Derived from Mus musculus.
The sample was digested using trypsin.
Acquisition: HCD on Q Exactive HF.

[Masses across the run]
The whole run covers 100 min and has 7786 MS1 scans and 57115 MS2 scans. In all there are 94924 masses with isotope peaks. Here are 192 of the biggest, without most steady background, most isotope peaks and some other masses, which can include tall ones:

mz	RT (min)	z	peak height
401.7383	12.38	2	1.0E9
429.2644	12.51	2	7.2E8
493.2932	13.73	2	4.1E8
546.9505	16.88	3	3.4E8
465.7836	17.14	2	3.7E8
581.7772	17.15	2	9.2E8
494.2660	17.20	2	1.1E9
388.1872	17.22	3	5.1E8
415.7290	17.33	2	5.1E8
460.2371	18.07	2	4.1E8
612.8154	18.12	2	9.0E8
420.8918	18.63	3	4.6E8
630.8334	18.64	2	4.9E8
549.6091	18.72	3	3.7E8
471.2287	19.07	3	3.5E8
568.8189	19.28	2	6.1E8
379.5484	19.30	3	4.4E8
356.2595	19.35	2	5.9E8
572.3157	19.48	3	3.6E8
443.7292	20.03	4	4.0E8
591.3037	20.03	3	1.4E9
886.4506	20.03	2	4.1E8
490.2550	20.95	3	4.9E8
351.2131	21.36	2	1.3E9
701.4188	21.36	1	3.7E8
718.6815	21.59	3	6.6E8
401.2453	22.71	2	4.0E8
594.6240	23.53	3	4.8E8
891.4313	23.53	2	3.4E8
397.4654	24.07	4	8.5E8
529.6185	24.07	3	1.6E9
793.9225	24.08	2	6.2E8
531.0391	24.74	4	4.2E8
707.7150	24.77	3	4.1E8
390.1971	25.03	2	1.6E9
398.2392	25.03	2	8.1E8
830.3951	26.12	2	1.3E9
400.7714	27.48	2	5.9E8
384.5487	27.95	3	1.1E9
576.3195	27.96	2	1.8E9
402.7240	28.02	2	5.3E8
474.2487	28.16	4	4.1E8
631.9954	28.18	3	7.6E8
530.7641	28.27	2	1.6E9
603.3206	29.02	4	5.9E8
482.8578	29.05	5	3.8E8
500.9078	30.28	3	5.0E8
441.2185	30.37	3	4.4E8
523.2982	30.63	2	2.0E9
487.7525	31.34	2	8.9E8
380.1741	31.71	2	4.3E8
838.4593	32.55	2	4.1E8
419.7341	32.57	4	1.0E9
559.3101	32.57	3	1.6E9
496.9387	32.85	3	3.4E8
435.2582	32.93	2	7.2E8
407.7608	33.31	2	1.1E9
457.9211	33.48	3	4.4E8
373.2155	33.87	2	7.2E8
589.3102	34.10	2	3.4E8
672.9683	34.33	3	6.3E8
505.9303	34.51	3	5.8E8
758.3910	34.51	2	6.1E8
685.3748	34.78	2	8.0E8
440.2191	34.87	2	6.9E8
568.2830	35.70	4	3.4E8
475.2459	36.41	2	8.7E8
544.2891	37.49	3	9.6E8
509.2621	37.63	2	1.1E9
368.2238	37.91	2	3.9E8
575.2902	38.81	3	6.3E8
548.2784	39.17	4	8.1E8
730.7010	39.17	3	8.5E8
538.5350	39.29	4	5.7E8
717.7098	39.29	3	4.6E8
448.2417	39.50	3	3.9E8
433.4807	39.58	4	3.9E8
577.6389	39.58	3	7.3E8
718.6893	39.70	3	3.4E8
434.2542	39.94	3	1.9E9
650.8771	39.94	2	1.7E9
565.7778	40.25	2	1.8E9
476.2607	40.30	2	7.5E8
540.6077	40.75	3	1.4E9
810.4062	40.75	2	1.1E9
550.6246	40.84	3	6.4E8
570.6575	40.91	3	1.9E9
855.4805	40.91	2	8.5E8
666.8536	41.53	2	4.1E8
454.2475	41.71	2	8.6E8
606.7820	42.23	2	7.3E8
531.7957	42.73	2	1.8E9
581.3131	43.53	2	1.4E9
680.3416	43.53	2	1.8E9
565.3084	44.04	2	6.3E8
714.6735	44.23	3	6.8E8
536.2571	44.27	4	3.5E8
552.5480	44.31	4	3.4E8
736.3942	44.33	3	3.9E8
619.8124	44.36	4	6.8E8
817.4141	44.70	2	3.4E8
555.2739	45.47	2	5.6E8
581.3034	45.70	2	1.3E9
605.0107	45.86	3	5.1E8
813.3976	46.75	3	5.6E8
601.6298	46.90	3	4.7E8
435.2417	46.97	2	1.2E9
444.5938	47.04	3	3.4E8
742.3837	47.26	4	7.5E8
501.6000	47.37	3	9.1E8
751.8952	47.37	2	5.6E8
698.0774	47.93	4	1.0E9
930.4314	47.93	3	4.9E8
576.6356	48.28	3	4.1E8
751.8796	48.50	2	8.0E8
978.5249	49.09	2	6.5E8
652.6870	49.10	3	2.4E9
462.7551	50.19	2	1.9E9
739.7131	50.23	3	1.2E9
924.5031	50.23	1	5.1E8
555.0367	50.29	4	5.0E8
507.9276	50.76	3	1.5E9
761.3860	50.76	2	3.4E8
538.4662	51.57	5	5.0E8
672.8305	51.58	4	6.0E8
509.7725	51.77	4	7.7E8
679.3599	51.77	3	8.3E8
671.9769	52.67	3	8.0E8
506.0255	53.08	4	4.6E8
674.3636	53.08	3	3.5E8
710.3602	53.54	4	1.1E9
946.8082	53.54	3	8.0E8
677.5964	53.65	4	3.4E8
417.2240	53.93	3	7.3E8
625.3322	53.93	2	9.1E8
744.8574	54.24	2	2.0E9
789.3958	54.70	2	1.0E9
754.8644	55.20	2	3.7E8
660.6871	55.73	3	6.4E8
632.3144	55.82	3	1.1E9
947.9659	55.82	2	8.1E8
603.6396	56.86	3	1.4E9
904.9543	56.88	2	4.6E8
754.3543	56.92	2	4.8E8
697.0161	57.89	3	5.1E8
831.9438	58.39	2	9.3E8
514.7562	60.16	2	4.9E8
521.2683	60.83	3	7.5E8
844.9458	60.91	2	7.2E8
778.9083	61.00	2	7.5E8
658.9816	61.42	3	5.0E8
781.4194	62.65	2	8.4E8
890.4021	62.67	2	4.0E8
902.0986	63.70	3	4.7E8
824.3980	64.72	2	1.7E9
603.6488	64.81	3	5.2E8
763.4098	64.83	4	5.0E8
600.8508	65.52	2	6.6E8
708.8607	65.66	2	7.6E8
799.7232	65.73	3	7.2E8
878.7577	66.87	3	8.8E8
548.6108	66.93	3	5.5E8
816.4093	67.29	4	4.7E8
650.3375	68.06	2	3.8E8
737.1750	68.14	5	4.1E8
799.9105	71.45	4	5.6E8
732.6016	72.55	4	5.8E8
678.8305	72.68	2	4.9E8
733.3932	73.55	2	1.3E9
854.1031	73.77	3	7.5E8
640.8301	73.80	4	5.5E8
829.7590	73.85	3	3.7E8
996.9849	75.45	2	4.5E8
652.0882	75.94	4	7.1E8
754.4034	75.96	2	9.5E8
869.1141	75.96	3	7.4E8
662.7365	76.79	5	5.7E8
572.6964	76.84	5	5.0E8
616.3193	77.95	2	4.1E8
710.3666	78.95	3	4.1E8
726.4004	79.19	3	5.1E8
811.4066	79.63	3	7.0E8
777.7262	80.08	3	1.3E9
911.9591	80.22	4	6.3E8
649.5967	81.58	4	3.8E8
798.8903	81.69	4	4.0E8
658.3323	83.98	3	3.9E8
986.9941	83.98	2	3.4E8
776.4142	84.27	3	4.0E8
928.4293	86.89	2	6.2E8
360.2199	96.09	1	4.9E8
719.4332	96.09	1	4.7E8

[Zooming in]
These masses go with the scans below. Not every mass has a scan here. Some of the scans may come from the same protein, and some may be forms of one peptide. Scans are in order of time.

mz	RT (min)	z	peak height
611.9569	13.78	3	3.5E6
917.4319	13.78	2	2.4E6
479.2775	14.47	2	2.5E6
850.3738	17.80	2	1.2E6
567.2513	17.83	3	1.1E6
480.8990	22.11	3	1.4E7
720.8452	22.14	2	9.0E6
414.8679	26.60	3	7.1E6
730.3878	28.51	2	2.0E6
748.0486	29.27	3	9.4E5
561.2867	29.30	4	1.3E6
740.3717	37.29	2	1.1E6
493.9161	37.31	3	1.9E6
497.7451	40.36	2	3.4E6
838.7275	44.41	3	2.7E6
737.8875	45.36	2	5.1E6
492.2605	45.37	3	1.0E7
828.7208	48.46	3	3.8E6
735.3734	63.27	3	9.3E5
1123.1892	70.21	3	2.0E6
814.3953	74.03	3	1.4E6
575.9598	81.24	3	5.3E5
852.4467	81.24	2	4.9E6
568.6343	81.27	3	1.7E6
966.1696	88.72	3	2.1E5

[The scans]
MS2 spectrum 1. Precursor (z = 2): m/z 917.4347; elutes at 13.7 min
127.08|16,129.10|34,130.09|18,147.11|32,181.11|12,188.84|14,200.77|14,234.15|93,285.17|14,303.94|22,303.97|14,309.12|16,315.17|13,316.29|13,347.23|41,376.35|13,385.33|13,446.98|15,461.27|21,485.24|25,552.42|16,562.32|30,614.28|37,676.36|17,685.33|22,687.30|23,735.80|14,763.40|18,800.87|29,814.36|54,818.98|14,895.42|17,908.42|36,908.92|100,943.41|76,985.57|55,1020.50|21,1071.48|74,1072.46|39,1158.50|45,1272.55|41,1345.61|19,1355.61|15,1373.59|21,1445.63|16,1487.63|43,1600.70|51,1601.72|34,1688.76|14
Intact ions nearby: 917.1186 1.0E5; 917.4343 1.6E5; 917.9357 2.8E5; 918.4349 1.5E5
Plausible peptides:
* RQAEEAEEQSNTNLSK [99%]
Labelled peaks: {"y(1)": 147.11, "y(2)": 234.15, "y(3)": 347.23, "y(4)": 461.27, "y(5)": 562.32, "y(6)": 676.36, "y(7)": 763.40, "y(9)": 1020.50, "b(2)": 285.17, "b(4)": 485.24, "b(5)": 614.28, "b(6)": 685.33, "b(7)": 814.36, "b(8)": 943.41, "b(9)": 1071.48, "b(10)": 1158.50, "b(11)": 1272.55, "b(12)": 1373.59, "b(12)++": 687.30, "b(13)": 1487.63, "b(14)": 1600.70, "b(14)++": 800.87, "y(1)-H2O": 129.10, "y(1)-NH3": 130.09, "b(12)-H2O": 1355.61, "b(13)-NH3++": 735.80, "p-H2O++": 908.42, "p-NH3++": 908.92, "NLS internal": 315.17}

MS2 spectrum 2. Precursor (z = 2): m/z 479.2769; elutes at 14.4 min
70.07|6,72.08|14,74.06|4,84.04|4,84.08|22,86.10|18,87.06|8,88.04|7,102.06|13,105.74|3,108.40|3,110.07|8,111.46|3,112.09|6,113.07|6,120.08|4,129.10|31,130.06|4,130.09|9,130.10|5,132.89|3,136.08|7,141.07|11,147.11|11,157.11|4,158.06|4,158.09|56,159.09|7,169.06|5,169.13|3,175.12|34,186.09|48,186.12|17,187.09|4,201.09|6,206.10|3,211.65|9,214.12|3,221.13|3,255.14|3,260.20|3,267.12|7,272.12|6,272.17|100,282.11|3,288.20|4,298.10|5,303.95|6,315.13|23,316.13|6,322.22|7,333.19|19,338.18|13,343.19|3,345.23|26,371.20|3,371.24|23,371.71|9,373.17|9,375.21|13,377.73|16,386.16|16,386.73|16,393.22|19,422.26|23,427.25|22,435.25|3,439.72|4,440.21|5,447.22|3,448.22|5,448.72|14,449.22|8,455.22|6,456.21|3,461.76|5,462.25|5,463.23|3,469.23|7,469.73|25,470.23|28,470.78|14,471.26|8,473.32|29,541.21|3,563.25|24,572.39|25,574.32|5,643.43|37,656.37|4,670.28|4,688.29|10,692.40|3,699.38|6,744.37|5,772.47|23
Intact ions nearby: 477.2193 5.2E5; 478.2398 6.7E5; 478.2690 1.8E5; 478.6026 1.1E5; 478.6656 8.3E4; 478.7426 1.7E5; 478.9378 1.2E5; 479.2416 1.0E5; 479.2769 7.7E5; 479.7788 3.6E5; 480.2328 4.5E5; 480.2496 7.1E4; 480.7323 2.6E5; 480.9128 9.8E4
Plausible peptides:
* NAEAVKGLR [99%]
Labelled peaks: {"y(1)": 175.12, "y(2)": 288.20, "y(3)": 345.23, "y(4)": 473.32, "y(5)": 572.39, "y(6)": 643.43, "y(6)++": 322.22, "y(7)": 772.47, "y(7)++": 386.73, "y(8)++": 422.26, "b(2)": 186.09, "b(3)": 315.13, "b(4)": 386.16, "y(1)-H2O": 157.11, "y(7)-H2O++": 377.73, "b(2)-NH3": 169.06, "b(3)-NH3": 298.10, "a(1)": 87.06, "a(2)": 158.09, "AEA internal": 272.12, "imm. V": 72.08, "imm. E-H2O": 84.04, "imm. K-NH3": 84.08, "imm. L/I": 86.10, "imm. E": 102.06, "imm. R-NH3": 112.09, "b(2) isotope": 187.09}

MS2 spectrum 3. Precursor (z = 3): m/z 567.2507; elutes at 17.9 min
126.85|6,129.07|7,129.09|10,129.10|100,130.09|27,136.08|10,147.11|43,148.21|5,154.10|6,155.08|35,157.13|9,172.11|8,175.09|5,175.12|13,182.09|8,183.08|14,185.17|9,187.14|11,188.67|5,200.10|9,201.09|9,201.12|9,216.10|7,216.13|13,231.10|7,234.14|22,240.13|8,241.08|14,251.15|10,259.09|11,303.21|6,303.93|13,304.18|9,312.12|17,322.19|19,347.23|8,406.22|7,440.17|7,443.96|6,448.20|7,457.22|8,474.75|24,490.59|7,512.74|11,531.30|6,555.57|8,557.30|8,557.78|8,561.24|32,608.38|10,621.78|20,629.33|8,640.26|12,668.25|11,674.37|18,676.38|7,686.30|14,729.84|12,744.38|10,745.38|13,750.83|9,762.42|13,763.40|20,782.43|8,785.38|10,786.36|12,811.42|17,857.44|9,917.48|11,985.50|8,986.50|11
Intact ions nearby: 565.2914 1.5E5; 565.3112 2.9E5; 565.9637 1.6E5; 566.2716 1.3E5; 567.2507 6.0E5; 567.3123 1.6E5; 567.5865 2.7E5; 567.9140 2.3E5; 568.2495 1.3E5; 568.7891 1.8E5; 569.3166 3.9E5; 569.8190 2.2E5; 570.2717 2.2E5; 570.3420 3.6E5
Compared with scan 1, this peptide measures about 134.12 Da lighter. The peaks in common include that scan's y(1), y(2), y(3) and y(7).
Plausible peptides:
* QAEEAEEQSNTNLSK + a sodium ion in place of a proton (+21.982 Da) (site open) [90%]
Labelled peaks: {"y(1)": 147.11, "y(2)": 234.14, "y(3)": 347.23, "y(7)": 763.40, "y(11)++": 621.78, "y(12)++": 686.30, "y(13)++": 750.83, "b(2)": 200.10, "y(1)-H2O": 129.10, "y(1)-NH3": 130.09, "y(2)-H2O": 216.13, "y(7)-H2O": 745.38, "b(2)-H2O": 182.09, "b(2)-NH3": 183.08, "b(3)-NH3": 312.12, "b(4)-H2O": 440.17, "a(2)": 172.11, "p-H2O+++": 561.24}

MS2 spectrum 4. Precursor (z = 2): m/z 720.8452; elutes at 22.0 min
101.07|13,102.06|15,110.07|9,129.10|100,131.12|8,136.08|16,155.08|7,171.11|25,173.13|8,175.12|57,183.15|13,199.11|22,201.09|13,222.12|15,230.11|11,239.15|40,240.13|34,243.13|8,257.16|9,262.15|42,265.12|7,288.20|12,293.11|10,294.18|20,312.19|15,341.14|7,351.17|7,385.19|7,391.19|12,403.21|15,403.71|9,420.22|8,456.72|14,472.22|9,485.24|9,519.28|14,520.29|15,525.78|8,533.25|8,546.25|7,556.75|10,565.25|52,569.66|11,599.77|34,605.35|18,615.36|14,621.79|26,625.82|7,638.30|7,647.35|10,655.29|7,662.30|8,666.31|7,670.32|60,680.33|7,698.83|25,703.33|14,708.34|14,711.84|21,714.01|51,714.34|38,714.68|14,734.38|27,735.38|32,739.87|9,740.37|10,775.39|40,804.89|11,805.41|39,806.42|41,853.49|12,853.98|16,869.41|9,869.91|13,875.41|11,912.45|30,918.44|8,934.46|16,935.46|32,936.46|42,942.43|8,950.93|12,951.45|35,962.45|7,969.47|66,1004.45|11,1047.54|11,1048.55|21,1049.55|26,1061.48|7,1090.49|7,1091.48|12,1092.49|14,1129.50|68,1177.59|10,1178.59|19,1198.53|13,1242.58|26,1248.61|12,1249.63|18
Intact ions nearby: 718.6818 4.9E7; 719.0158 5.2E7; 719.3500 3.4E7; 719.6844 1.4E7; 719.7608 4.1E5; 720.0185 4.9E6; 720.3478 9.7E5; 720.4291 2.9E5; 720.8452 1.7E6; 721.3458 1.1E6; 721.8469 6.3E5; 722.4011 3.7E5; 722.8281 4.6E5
Plausible peptides:
* TPLC(cam)GHC(cam)NNVIR [99%]
Labelled peaks: {"y(1)": 175.12, "y(2)": 288.20, "y(5)": 615.36, "y(6)": 775.39, "y(7)": 912.45, "y(7)++": 456.72, "y(8)": 969.47, "y(8)++": 485.24, "y(9)": 1129.50, "y(9)++": 565.25, "y(10)": 1242.58, "y(10)++": 621.79, "y(11)++": 670.32, "b(2)": 199.11, "b(3)": 312.19, "b(4)": 472.22, "b(3)-H2O": 294.18, "a(2)": 171.11, "p-H2O++": 711.84, "imm. H": 110.07}

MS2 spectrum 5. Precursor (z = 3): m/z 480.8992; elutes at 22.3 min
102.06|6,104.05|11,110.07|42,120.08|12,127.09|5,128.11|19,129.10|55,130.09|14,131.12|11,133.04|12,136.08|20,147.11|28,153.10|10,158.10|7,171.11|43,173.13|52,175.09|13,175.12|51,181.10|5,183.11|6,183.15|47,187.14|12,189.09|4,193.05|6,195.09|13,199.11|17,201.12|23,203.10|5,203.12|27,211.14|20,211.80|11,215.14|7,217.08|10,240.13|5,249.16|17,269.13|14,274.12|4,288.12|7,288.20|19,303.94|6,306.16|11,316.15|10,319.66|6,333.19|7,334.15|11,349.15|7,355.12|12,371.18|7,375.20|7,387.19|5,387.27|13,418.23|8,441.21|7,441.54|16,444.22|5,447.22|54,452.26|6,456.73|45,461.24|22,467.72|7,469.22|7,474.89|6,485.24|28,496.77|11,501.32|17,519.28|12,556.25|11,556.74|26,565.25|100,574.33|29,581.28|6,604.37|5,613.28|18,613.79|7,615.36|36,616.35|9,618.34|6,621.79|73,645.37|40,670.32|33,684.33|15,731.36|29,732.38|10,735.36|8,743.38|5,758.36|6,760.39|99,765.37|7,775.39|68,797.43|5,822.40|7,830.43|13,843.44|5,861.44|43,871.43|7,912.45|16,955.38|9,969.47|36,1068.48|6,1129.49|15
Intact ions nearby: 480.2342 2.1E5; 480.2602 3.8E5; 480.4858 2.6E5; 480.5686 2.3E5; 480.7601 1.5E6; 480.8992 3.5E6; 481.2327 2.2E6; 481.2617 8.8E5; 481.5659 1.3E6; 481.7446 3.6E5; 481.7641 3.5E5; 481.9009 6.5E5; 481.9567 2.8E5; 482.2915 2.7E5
Same neutral mass as scan 4, in a different charge state and at about the same time. The peaks in common include scan 4's y(7), y(7)++, y(8), y(8)++, y(9), y(9)++, y(10)++ and y(11)++.
Plausible peptides:
* TPLC(cam)GHC(cam)NNVIR [99%]
Labelled peaks: {"y(1)": 175.12, "y(2)": 288.20, "y(3)": 387.27, "y(5)": 615.36, "y(6)": 775.39, "y(7)": 912.45, "y(7)++": 456.73, "y(8)": 969.47, "y(8)++": 485.24, "y(9)": 1129.49, "y(9)++": 565.25, "y(10)++": 621.79, "y(11)++": 670.32, "y(11)+++": 447.22, "b(2)": 199.11, "y(6)-NH3": 758.36, "y(9)-NH3++": 556.74, "y(10)-NH3++": 613.28, "b(2)-H2O": 181.10, "a(2)": 171.11, "p-H2O+++": 474.89, "C(cam)GH internal": 355.12, "PLC(cam) internal": 371.18, "imm. H": 110.07, "imm. C(cam)": 133.04}
Likely also present: VTDALNATR/2 at m/z 480.76, with b(2) 201.12, b(3) 316.15, b(4) 387.19, y(4) 461.24, y(5) 574.33, y(6) 645.37, y(7) 760.39, y(8) 861.44

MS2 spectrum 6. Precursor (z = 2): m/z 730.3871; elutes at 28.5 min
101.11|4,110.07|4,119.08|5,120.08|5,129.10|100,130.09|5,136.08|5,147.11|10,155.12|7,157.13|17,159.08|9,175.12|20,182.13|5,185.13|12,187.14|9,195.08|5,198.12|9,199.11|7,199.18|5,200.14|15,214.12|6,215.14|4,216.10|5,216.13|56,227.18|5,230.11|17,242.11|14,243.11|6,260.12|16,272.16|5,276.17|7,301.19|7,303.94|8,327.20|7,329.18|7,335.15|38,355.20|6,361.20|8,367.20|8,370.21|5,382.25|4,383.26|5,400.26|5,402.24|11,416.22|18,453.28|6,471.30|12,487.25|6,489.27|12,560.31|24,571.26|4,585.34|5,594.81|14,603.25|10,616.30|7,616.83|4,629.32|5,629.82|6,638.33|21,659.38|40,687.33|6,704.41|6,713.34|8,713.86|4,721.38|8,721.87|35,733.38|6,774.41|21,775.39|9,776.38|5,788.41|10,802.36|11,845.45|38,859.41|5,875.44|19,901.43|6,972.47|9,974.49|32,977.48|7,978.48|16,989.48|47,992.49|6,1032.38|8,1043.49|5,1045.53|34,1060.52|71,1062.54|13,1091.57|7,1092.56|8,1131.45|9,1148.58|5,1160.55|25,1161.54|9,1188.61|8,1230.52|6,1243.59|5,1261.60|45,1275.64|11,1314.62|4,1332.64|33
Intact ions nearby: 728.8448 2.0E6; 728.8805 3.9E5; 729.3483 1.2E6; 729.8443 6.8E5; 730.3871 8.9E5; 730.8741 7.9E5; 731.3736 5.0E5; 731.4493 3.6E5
Plausible peptides:
* ALSKANSEVAQWR [99%]
Labelled peaks: {"y(1)": 175.12, "y(2)": 361.20, "y(6)": 788.41, "y(7)": 875.44, "y(8)": 989.48, "y(9)": 1060.52, "y(10)": 1188.61, "y(10)++": 594.81, "y(11)": 1275.64, "y(11)++": 638.33, "b(2)": 185.13, "b(3)": 272.16, "b(4)": 400.26, "b(5)": 471.30, "b(6)": 585.34, "y(8)-NH3": 972.47, "y(9)-NH3": 1043.49, "y(11)-H2O++": 629.32, "y(11)-NH3++": 629.82, "b(4)-H2O": 382.25, "b(5)-H2O": 453.28, "a(2)": 157.13, "p-H2O++": 721.38, "p-NH3++": 721.87, "imm. K": 101.11}
Likely also present: KATDAEADVASLNR/2 at m/z 730.87, with b(2) 200.14, b(3) 301.19, b(4) 416.22, b(5) 487.25, b(6) 616.30, y(6) 659.38, b(7) 687.33, y(7) 774.41, b(8) 802.36, y(8) 845.45, b(9) 901.43, y(9) 974.49, y(10) 1045.53, y(11) 1160.55, y(12) 1261.60, y(13) 1332.64

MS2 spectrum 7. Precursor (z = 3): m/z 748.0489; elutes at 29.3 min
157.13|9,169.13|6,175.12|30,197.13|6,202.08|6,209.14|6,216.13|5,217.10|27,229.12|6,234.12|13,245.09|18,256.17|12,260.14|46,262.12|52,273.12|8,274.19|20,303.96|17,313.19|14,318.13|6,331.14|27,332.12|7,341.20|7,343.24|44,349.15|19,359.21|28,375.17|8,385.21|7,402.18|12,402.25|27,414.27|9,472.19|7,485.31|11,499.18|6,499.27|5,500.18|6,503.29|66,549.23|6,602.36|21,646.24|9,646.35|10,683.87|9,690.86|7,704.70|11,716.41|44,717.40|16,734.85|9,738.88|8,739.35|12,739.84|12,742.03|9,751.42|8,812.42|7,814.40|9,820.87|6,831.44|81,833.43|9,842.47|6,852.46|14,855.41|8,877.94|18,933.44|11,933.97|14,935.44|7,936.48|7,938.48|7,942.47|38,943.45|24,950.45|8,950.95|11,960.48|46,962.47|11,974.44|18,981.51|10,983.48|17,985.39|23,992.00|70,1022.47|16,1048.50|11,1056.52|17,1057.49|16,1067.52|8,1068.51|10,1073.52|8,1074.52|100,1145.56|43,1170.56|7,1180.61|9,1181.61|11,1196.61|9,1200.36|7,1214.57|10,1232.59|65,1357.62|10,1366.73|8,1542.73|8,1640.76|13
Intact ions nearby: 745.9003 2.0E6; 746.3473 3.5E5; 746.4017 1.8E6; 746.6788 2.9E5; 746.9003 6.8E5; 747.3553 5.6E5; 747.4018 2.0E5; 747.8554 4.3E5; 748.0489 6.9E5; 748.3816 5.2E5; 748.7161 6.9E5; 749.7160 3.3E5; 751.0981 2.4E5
Plausible peptides:
* MKVEMEQGLSKETHEAAPVK [90%]
Labelled peaks: {"y(3)": 343.24, "y(4)": 414.27, "y(5)": 485.31, "y(7)": 751.42, "y(8)": 852.46, "y(9)": 981.51, "y(11)": 1196.61, "y(13)": 1366.73, "y(13)++": 683.87, "y(15)++": 812.42, "y(16)++": 877.94, "y(17)++": 942.47, "y(18)++": 992.00, "b(2)": 260.14, "b(3)": 359.21, "b(17)++": 950.45, "b(19)++": 1048.50, "y(12)-H2O++": 646.35, "y(14)-H2O++": 738.88, "y(17)-H2O++": 933.44, "y(18)-NH3++": 983.48, "b(3)-H2O": 341.20, "p-H2O+++": 742.03, "b(17)++ isotope": 950.95}
Likely also present: FNSANEDNVTQVR/2 at m/z 747.35, with y(1) 175.12, b(2) 262.12, y(2) 274.19, b(3) 349.15, y(3) 402.25, y(4) 503.29, y(5) 602.36, y(6) 716.41, y(7) 831.44, y(8) 960.48, y(9) 1074.52, y(10) 1145.56, y(11) 1232.59

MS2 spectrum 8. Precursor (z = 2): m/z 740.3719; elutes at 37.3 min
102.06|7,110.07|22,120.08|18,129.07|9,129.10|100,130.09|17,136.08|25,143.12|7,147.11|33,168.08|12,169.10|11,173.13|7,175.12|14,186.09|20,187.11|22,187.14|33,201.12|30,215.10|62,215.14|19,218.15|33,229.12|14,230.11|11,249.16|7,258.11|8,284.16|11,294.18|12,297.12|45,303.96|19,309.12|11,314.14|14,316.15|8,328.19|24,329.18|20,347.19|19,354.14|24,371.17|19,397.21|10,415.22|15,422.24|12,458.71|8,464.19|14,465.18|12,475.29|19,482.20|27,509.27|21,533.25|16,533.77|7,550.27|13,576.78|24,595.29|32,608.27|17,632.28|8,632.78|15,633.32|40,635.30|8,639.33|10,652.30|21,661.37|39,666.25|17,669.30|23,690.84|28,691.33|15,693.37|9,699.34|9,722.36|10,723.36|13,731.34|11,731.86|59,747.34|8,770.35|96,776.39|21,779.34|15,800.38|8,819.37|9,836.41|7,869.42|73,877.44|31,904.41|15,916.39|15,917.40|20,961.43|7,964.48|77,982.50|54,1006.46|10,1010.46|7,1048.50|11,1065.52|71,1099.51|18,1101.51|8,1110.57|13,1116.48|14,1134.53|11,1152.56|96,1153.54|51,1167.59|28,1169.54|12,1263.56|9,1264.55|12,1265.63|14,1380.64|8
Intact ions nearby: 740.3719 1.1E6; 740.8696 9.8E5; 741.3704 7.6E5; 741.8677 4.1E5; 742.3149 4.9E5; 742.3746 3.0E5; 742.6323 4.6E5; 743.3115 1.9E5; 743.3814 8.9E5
Plausible peptides:
* VDLSTSTDWKEAK [99%]
Labelled peaks: {"y(1)": 147.11, "y(2)": 218.15, "y(3)": 347.19, "y(4)": 475.29, "y(5)": 661.37, "y(6)": 776.39, "y(7)": 877.44, "y(8)": 964.48, "y(9)": 1065.52, "y(10)": 1152.56, "y(10)++": 576.78, "y(11)": 1265.63, "y(11)++": 633.32, "y(12)++": 690.84, "b(2)": 215.10, "b(3)": 328.19, "b(4)": 415.22, "b(8)": 819.37, "y(1)-H2O": 129.10, "y(1)-NH3": 130.09, "y(2)-NH3": 201.12, "y(3)-H2O": 329.18, "y(9)-NH3": 1048.50, "y(10)-H2O": 1134.53, "b(4)-H2O": 397.21, "a(2)": 187.11, "p-NH3++": 731.86, "DLS internal": 316.15, "imm. E": 102.06}
Likely also present: QGQGQLVTC(cam)SGAFK/2 at m/z 740.86, with b(2) 186.09, y(2) 294.18, b(3) 314.14, b(4) 371.17, y(4) 422.24, y(5) 509.27, y(6) 669.30, y(7) 770.35, y(8) 869.42, y(9) 982.50, y(10) 1110.57, y(11) 1167.59

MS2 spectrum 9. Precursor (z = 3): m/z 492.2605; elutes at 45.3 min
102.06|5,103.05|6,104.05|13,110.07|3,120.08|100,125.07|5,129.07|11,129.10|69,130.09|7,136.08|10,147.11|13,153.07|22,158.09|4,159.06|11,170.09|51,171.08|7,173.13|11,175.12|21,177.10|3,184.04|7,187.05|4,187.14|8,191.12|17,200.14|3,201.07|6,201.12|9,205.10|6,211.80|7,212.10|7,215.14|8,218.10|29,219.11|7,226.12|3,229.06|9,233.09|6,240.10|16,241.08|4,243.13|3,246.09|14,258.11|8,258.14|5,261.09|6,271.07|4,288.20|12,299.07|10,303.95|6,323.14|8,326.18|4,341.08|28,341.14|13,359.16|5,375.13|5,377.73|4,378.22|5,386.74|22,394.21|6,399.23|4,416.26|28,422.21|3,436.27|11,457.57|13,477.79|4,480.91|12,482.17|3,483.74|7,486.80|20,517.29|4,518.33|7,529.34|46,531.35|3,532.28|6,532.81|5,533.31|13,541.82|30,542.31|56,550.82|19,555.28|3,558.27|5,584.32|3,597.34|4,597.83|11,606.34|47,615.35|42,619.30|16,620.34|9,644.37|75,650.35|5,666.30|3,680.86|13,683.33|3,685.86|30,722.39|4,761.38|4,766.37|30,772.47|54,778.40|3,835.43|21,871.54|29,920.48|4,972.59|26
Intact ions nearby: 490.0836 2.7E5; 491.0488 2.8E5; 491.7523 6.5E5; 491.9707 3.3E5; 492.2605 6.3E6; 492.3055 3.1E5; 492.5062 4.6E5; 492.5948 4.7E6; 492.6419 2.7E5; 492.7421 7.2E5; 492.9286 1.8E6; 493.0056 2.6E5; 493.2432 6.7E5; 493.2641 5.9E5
Plausible peptides:
* NMEQTVKDLQLR [99%]
Labelled peaks: {"y(1)": 175.12, "y(2)": 288.20, "y(3)": 416.26, "y(4)": 529.34, "y(5)": 644.37, "y(6)": 772.47, "y(6)++": 386.74, "y(7)": 871.54, "y(7)++": 436.27, "y(8)": 972.59, "y(8)++": 486.80, "y(9)++": 550.82, "y(10)++": 615.35, "y(11)++": 680.86, "b(2)": 246.09, "b(3)": 375.13, "y(1)-NH3": 158.09, "y(6)-NH3++": 378.22, "y(8)-H2O++": 477.79, "y(9)-H2O++": 541.82, "y(9)-NH3++": 542.31, "y(10)-H2O++": 606.34, "b(2)-NH3": 229.06, "a(2)": 218.10, "TV-CO internal": 173.13, "TV internal": 201.12, "EQ-H2O internal": 240.10, "EQ internal": 258.11, "ME internal": 261.09, "EQT-H2O internal": 341.14, "EQT internal": 359.16, "imm. E": 102.06, "imm. M": 104.05}

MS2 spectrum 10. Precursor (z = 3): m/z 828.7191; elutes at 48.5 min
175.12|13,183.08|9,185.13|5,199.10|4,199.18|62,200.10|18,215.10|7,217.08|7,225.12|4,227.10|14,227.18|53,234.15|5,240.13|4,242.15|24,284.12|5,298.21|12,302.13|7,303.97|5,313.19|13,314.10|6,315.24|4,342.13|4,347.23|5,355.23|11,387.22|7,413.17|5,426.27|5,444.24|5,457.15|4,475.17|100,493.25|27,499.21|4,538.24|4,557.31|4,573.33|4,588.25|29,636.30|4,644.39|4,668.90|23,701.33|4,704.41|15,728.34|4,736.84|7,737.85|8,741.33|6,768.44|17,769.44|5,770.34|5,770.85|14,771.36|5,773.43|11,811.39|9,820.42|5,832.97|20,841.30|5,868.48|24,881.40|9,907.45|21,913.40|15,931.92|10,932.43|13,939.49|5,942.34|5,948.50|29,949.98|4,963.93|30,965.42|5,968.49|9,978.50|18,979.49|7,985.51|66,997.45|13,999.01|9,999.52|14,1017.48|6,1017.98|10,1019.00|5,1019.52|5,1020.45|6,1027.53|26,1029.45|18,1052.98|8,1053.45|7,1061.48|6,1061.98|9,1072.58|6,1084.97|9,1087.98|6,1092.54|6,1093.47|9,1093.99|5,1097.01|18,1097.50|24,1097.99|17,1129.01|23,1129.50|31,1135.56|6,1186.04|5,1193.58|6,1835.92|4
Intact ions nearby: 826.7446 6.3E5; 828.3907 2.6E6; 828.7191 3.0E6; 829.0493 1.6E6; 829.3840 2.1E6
Plausible peptides:
* ILAQMTGTEYM(ox)QDPDEEALRR as its M+1 isotope [90%]
Labelled peaks: {"y(1)": 175.12, "y(6)": 773.43, "y(6)++": 387.22, "y(8)": 985.51, "y(8)++": 493.25, "y(15)++": 913.40, "y(16)++": 963.93, "y(17)++": 1029.45, "y(18)++": 1093.47, "b(2)": 227.18, "b(3)": 298.21, "b(4)": 426.27, "b(5)": 557.31, "y(15)-CH4SO++": 881.40, "y(16)-CH4SO++": 931.92, "y(17)-CH4SO++": 997.45, "y(17)-H2O++": 1020.45, "y(18)-CH4SO++": 1061.48, "y(18)-NH3++": 1084.97, "a(2)": 199.18, "LAQ internal": 313.19, "PDE internal": 342.13, "y(16)-CH4SO++ isotope": 932.43, "y(18)-CH4SO++ isotope": 1061.98}

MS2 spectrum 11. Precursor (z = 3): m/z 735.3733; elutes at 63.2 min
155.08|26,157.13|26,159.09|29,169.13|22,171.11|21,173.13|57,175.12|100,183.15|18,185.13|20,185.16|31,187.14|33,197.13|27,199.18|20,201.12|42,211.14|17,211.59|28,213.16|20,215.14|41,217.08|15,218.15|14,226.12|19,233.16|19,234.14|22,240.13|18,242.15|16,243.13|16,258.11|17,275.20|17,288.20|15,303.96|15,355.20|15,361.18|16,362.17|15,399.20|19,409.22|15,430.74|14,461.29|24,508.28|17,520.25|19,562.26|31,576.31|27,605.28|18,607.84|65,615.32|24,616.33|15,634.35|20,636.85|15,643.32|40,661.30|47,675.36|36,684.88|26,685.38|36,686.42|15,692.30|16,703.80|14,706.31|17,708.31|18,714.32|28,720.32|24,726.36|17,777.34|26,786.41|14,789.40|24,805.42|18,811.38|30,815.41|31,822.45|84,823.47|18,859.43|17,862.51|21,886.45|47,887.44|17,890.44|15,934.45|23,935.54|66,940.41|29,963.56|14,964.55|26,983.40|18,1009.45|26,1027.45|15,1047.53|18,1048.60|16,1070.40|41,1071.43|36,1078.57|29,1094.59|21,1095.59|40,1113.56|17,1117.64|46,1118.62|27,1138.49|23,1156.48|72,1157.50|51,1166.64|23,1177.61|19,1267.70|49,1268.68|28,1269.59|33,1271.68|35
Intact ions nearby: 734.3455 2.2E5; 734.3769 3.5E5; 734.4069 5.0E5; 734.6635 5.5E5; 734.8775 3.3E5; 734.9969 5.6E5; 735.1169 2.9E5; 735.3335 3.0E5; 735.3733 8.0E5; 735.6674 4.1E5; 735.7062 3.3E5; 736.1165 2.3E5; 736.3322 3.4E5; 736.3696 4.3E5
Plausible peptides:
* AVTHVGMDESEIIFVDWKK [99%]
Labelled peaks: {"y(2)": 275.20, "y(3)": 461.29, "y(4)": 576.31, "y(6)": 822.45, "y(7)": 935.54, "y(8)": 1048.60, "b(2)": 171.11, "b(4)": 409.22, "b(5)": 508.28, "b(8)": 811.38, "b(9)": 940.41, "b(10)": 1027.45, "b(11)": 1156.48, "b(12)": 1269.59, "y(6)-NH3": 805.42, "b(10)-H2O": 1009.45, "b(11)-H2O": 1138.49, "FVD internal": 362.17, "imm. W": 159.09}

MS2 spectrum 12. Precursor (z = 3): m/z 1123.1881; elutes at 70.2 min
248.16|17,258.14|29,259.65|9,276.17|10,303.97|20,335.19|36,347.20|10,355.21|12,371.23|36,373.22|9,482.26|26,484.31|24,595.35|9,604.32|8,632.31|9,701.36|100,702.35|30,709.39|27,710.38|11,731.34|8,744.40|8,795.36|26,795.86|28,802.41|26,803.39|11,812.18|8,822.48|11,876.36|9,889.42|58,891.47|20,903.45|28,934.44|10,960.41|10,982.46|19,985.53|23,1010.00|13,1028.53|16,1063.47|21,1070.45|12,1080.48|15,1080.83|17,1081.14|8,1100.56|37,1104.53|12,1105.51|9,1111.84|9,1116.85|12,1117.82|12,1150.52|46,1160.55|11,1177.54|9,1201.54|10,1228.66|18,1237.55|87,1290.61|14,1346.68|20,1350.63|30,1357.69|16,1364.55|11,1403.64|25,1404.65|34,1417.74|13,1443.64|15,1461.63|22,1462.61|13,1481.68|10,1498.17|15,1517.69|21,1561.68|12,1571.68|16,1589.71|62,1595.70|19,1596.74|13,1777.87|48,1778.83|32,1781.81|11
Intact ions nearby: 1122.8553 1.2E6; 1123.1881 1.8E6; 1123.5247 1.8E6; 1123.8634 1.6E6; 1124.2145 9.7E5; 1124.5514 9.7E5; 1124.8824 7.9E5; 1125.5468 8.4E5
Plausible peptides:
* KPFGNSLFHMEDGEPYC(cam)EKDYINLFSTK as its M+1 isotope [90%]
Labelled peaks: {"y(2)": 248.16, "y(3)": 335.19, "y(4)": 482.26, "y(5)": 595.35, "y(6)": 709.39, "y(7)": 822.48, "y(8)": 985.53, "y(9)": 1100.56, "y(10)": 1228.66, "y(11)": 1357.69, "y(14)": 1777.87, "y(14)++": 889.42, "y(16)++": 982.46, "b(3)": 373.22, "b(7)": 744.40, "b(8)": 891.47, "b(9)": 1028.53, "b(12)": 1403.64, "b(14)": 1589.71, "b(14)++": 795.36, "b(3)-H2O": 355.21, "b(13)-NH3": 1443.64, "b(14)-H2O": 1571.68, "p-H2O+++": 1116.85, "b(14)++ isotope": 795.86, "b(12) isotope": 1404.65}

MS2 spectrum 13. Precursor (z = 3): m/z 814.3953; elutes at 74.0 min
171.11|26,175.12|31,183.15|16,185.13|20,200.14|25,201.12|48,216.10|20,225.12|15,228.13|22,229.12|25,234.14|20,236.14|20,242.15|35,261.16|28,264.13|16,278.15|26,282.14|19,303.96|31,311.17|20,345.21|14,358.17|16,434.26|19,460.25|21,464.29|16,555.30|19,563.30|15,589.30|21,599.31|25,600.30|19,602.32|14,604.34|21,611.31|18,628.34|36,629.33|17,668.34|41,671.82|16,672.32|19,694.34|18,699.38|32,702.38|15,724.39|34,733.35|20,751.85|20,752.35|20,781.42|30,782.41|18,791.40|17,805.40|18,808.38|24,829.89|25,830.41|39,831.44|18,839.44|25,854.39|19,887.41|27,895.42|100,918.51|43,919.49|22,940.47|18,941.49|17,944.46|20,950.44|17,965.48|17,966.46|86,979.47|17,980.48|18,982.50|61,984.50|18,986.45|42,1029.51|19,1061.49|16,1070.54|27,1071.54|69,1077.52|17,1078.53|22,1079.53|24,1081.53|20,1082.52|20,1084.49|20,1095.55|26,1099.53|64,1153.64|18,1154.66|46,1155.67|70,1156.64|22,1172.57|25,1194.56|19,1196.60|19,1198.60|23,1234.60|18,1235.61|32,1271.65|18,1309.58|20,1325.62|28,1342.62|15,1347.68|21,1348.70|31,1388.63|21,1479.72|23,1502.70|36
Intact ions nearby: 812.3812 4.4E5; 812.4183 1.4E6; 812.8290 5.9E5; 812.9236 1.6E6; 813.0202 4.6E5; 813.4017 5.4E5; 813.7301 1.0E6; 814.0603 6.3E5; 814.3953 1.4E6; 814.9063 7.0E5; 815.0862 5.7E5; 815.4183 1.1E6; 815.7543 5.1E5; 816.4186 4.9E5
Plausible peptides:
* GDLVVAIDGVNTDTMTHLEAQNK [90%]
Labelled peaks: {"y(2)": 261.16, "y(4)": 460.25, "y(5)": 589.30, "y(6)": 702.38, "y(7)": 839.44, "y(8)": 940.47, "y(9)": 1071.54, "y(10)": 1172.57, "y(12)": 1388.63, "y(13)": 1502.70, "y(13)++": 751.85, "y(15)++": 829.89, "y(16)++": 887.41, "y(18)++": 979.47, "y(20)++": 1078.53, "b(21)-NH3++": 1082.52, "y(13)++ isotope": 752.35}

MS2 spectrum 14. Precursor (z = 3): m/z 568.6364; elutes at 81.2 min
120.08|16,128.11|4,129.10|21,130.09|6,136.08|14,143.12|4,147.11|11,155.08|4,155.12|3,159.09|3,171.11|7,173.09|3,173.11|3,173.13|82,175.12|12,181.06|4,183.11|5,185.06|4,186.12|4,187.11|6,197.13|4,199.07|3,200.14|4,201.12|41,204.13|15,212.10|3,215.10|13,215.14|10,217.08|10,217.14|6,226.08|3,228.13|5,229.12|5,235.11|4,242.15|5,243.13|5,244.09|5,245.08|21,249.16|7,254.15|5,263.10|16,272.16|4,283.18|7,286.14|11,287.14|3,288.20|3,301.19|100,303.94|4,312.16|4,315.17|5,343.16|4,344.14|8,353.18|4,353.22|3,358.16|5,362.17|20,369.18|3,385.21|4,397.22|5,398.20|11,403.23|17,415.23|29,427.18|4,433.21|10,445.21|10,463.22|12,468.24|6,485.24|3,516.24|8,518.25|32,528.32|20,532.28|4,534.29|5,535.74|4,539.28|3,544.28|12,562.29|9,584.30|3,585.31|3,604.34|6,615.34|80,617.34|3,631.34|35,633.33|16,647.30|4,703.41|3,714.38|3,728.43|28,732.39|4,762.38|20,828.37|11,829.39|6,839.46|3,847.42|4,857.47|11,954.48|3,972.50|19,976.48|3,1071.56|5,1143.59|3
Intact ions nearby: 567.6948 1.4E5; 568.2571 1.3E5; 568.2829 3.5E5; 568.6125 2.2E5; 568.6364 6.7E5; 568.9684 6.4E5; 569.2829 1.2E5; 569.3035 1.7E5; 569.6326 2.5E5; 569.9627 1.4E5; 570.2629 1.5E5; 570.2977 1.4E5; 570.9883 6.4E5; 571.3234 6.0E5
Plausible peptides:
* TVFDVAVDELSLNPGK [90%]
Labelled peaks: {"y(1)": 147.11, "y(2)": 204.13, "y(3)": 301.19, "y(4)": 415.23, "y(5)": 528.32, "y(6)": 615.34, "y(7)": 728.43, "y(8)": 857.47, "y(9)": 972.50, "y(10)": 1071.56, "b(2)": 201.12, "b(4)": 463.22, "b(5)": 562.29, "b(6)": 633.33, "b(7)": 732.39, "b(8)": 847.42, "y(1)-H2O": 129.10, "y(1)-NH3": 130.09, "y(2)-H2O": 186.12, "y(2)-NH3": 187.11, "y(3)-H2O": 283.18, "y(4)-NH3": 398.20, "y(8)-H2O": 839.46, "y(9)-H2O": 954.48, "b(2)-H2O": 183.11, "b(4)-H2O": 445.21, "b(5)-H2O": 544.28, "b(7)-H2O": 714.38, "a(2)": 173.13, "VA-CO internal": 143.12, "PG internal": 155.08, "VA internal": 171.11, "LN-CO internal": 200.14, "NP internal": 212.10, "DV internal": 215.10, "EL-CO internal": 215.14, "DE-CO internal": 217.08, "LN internal": 228.13, "FD-CO internal": 235.11, "EL internal": 243.13, "DE internal": 245.08, "FD internal": 263.10, "DVA internal": 286.14, "SLN internal": 315.17, "VDE internal": 344.14, "DEL internal": 358.16, "VFD internal": 362.17, "DVAV internal": 385.21, "FDVA internal": 433.21, "imm. F": 120.08}

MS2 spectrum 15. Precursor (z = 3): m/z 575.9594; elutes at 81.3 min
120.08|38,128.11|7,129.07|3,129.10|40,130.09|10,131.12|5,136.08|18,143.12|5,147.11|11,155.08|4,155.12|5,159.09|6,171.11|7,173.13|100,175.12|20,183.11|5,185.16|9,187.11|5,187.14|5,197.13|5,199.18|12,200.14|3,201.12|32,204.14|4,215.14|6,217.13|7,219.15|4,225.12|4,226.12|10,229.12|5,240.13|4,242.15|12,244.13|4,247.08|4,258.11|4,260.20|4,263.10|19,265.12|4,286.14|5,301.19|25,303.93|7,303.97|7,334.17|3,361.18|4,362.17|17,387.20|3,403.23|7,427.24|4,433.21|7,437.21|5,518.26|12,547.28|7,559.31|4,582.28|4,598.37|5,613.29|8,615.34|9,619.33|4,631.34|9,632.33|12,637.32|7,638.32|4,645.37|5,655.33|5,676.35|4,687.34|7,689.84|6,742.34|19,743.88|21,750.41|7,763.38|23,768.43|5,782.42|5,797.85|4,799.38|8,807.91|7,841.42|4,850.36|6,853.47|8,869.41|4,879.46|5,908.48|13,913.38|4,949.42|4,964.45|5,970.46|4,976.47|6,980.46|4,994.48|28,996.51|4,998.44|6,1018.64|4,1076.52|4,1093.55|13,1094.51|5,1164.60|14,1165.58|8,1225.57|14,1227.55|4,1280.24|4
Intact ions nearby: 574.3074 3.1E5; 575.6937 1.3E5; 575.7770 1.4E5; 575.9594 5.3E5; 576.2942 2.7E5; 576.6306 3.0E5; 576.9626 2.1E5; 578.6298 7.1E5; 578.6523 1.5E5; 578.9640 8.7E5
Against scan 14, this peptide measures about 21.97 Da heavier. Recurring here: that scan's b(2), y(1), y(2), y(3) and y(6). Shifted by that mass: scan 14's y(8) to 879.46, y(9) to 994.48, y(10) to 1093.55.
Plausible peptides:
* TVFDVAVDELSLNPGK + a sodium ion in place of a proton (+21.982 Da) (site open) [90%]
Labelled peaks: {"y(1)": 147.11, "y(2)": 204.14, "y(3)": 301.19, "y(6)": 615.34, "y(8)": 879.46, "y(9)": 994.48, "y(10)": 1093.55, "y(10)++": 547.28, "y(11)": 1164.60, "y(12)++": 632.33, "y(13)++": 689.84, "y(14)++": 763.38, "b(2)": 201.12, "b(9)": 998.44, "y(1)-H2O": 129.10, "y(1)-NH3": 130.09, "y(2)-NH3": 187.11, "y(9)-H2O": 976.47, "y(10)-NH3": 1076.52, "b(2)-H2O": 183.11, "a(2)": 173.13, "DVA internal": 286.14, "VFD internal": 362.17, "FDVA internal": 433.21, "imm. F": 120.08}

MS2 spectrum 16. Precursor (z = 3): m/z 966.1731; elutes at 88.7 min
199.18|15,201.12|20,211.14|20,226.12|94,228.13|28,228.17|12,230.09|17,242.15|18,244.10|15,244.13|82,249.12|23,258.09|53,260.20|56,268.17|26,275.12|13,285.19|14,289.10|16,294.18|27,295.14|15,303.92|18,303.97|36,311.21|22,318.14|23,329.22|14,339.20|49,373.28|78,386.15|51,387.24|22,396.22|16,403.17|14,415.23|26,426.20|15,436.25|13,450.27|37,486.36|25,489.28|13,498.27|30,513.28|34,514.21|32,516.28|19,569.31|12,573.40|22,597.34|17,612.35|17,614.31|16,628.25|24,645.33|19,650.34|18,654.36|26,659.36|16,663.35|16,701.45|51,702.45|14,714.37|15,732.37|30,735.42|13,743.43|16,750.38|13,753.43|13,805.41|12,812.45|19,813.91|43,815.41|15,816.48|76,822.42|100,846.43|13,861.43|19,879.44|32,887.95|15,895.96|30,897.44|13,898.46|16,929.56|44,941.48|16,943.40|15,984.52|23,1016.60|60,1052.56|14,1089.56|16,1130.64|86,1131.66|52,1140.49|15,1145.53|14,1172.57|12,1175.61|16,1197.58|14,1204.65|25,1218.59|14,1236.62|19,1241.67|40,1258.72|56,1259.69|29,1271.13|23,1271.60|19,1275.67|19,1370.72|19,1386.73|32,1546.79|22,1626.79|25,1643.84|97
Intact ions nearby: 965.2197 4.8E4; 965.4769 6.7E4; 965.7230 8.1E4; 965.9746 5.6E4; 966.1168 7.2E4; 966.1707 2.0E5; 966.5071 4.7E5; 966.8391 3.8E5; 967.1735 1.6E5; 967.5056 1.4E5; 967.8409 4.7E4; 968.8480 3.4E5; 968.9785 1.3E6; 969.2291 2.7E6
Plausible peptides:
* GVSLPLGFTFSFPC(cam)QQNSLDQSILLK [99%]
Labelled peaks: {"y(2)": 260.20, "y(3)": 373.28, "y(4)": 486.36, "y(5)": 573.40, "y(6)": 701.45, "y(7)": 816.48, "y(8)": 929.56, "y(9)": 1016.60, "y(10)": 1130.64, "y(11)": 1258.72, "y(12)": 1386.73, "y(13)": 1546.79, "y(14)": 1643.84, "y(14)++": 822.42, "y(15)++": 895.96, "y(24)++": 1370.72, "b(3)": 244.13, "y(11)-NH3": 1241.67, "y(14)-NH3": 1626.79, "y(14)-NH3++": 813.91, "b(3)-H2O": 226.12, "b(4)-H2O": 339.20, "b(5)-H2O": 436.25, "b(8)-H2O": 753.43, "SL internal": 201.12, "LP internal": 211.14, "PC(cam)-CO internal": 230.09, "FT internal": 249.12, "PC(cam) internal": 258.09, "PLG internal": 268.17, "C(cam)Q internal": 289.10, "PC(cam)Q internal": 386.15, "PLGF internal": 415.23, "PC(cam)QQ internal": 514.21, "PLGFT internal": 516.28, "PC(cam)QQN internal": 628.25, "PLGFTF internal": 663.35}

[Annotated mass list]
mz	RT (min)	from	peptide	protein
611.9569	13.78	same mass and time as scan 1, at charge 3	RQAEEAEEQSNTNLSK	Myh2
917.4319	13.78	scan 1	RQAEEAEEQSNTNLSK	Myh2
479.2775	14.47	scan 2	NAEAVKGLR	Myh2 (or a close relative)
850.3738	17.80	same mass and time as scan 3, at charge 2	QAEEAEEQSNTNLSK + a sodium ion in place of a proton (+21.982 Da) (site open)	Myh2
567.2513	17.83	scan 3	QAEEAEEQSNTNLSK plus a sodium ion in place of a proton (+21.982 Da), site not determined	Myh2
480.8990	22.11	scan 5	TPLC(cam)GHC(cam)NNVIR	Ldb3
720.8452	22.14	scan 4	TPLC(cam)GHC(cam)NNVIR	Ldb3
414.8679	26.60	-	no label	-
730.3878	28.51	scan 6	ALSKANSEVAQWR	Myh2 (or a close relative)
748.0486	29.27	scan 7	MKVEMEQGLSKETHEAAPVK	Hk2
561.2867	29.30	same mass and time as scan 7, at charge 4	MKVEMEQGLSKETHEAAPVK	Hk2
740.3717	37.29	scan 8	VDLSTSTDWKEAK	Macrod1
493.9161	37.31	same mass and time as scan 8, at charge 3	VDLSTSTDWKEAK	Macrod1
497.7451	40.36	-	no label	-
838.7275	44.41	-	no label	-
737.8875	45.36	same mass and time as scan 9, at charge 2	NMEQTVKDLQLR	Myh2
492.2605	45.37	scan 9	NMEQTVKDLQLR	Myh2
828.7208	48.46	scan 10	ILAQMTGTEYM(ox)QDPDEEALRR as its M+1 isotope	Ldb3
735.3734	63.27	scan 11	AVTHVGMDESEIIFVDWKK	Orm1 (or a close relative)
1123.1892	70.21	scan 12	KPFGNSLFHMEDGEPYC(cam)EKDYINLFSTK as its M+1 isotope	Ldb3
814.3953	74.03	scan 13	GDLVVAIDGVNTDTMTHLEAQNK	Ldb3
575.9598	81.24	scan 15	TVFDVAVDELSLNPGK plus a sodium ion in place of a proton (+21.982 Da), site not determined	Hk2
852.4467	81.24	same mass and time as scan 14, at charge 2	TVFDVAVDELSLNPGK	Hk2
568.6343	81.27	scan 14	TVFDVAVDELSLNPGK	Hk2
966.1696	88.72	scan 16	GVSLPLGFTFSFPC(cam)QQNSLDQSILLK	Hk2

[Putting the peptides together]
- Scans 1, 2, 3, 6 and 9: 5 peptides of Myosin-2 (Myh2, G3UW82). These scans cover residues 1367-1379, 1792-1803, 1840-1848 and 1887-1902 of its 1942 residues. 2 of the peptides could also come from a close relative.
- Scans 4, 5, 10, 12 and 13: 4 peptides of LIM domain-binding protein 3 (Ldb3, Q9JKS4). These scans cover residues 46-68, 274-294, 544-555 and 637-664 of its 723 residues.
- Scans 7, 14, 15 and 16: 3 peptides of Hexokinase-2 (Hk2, O08528). These scans cover residues 491-510, 593-618 and 723-738 of its 917 residues.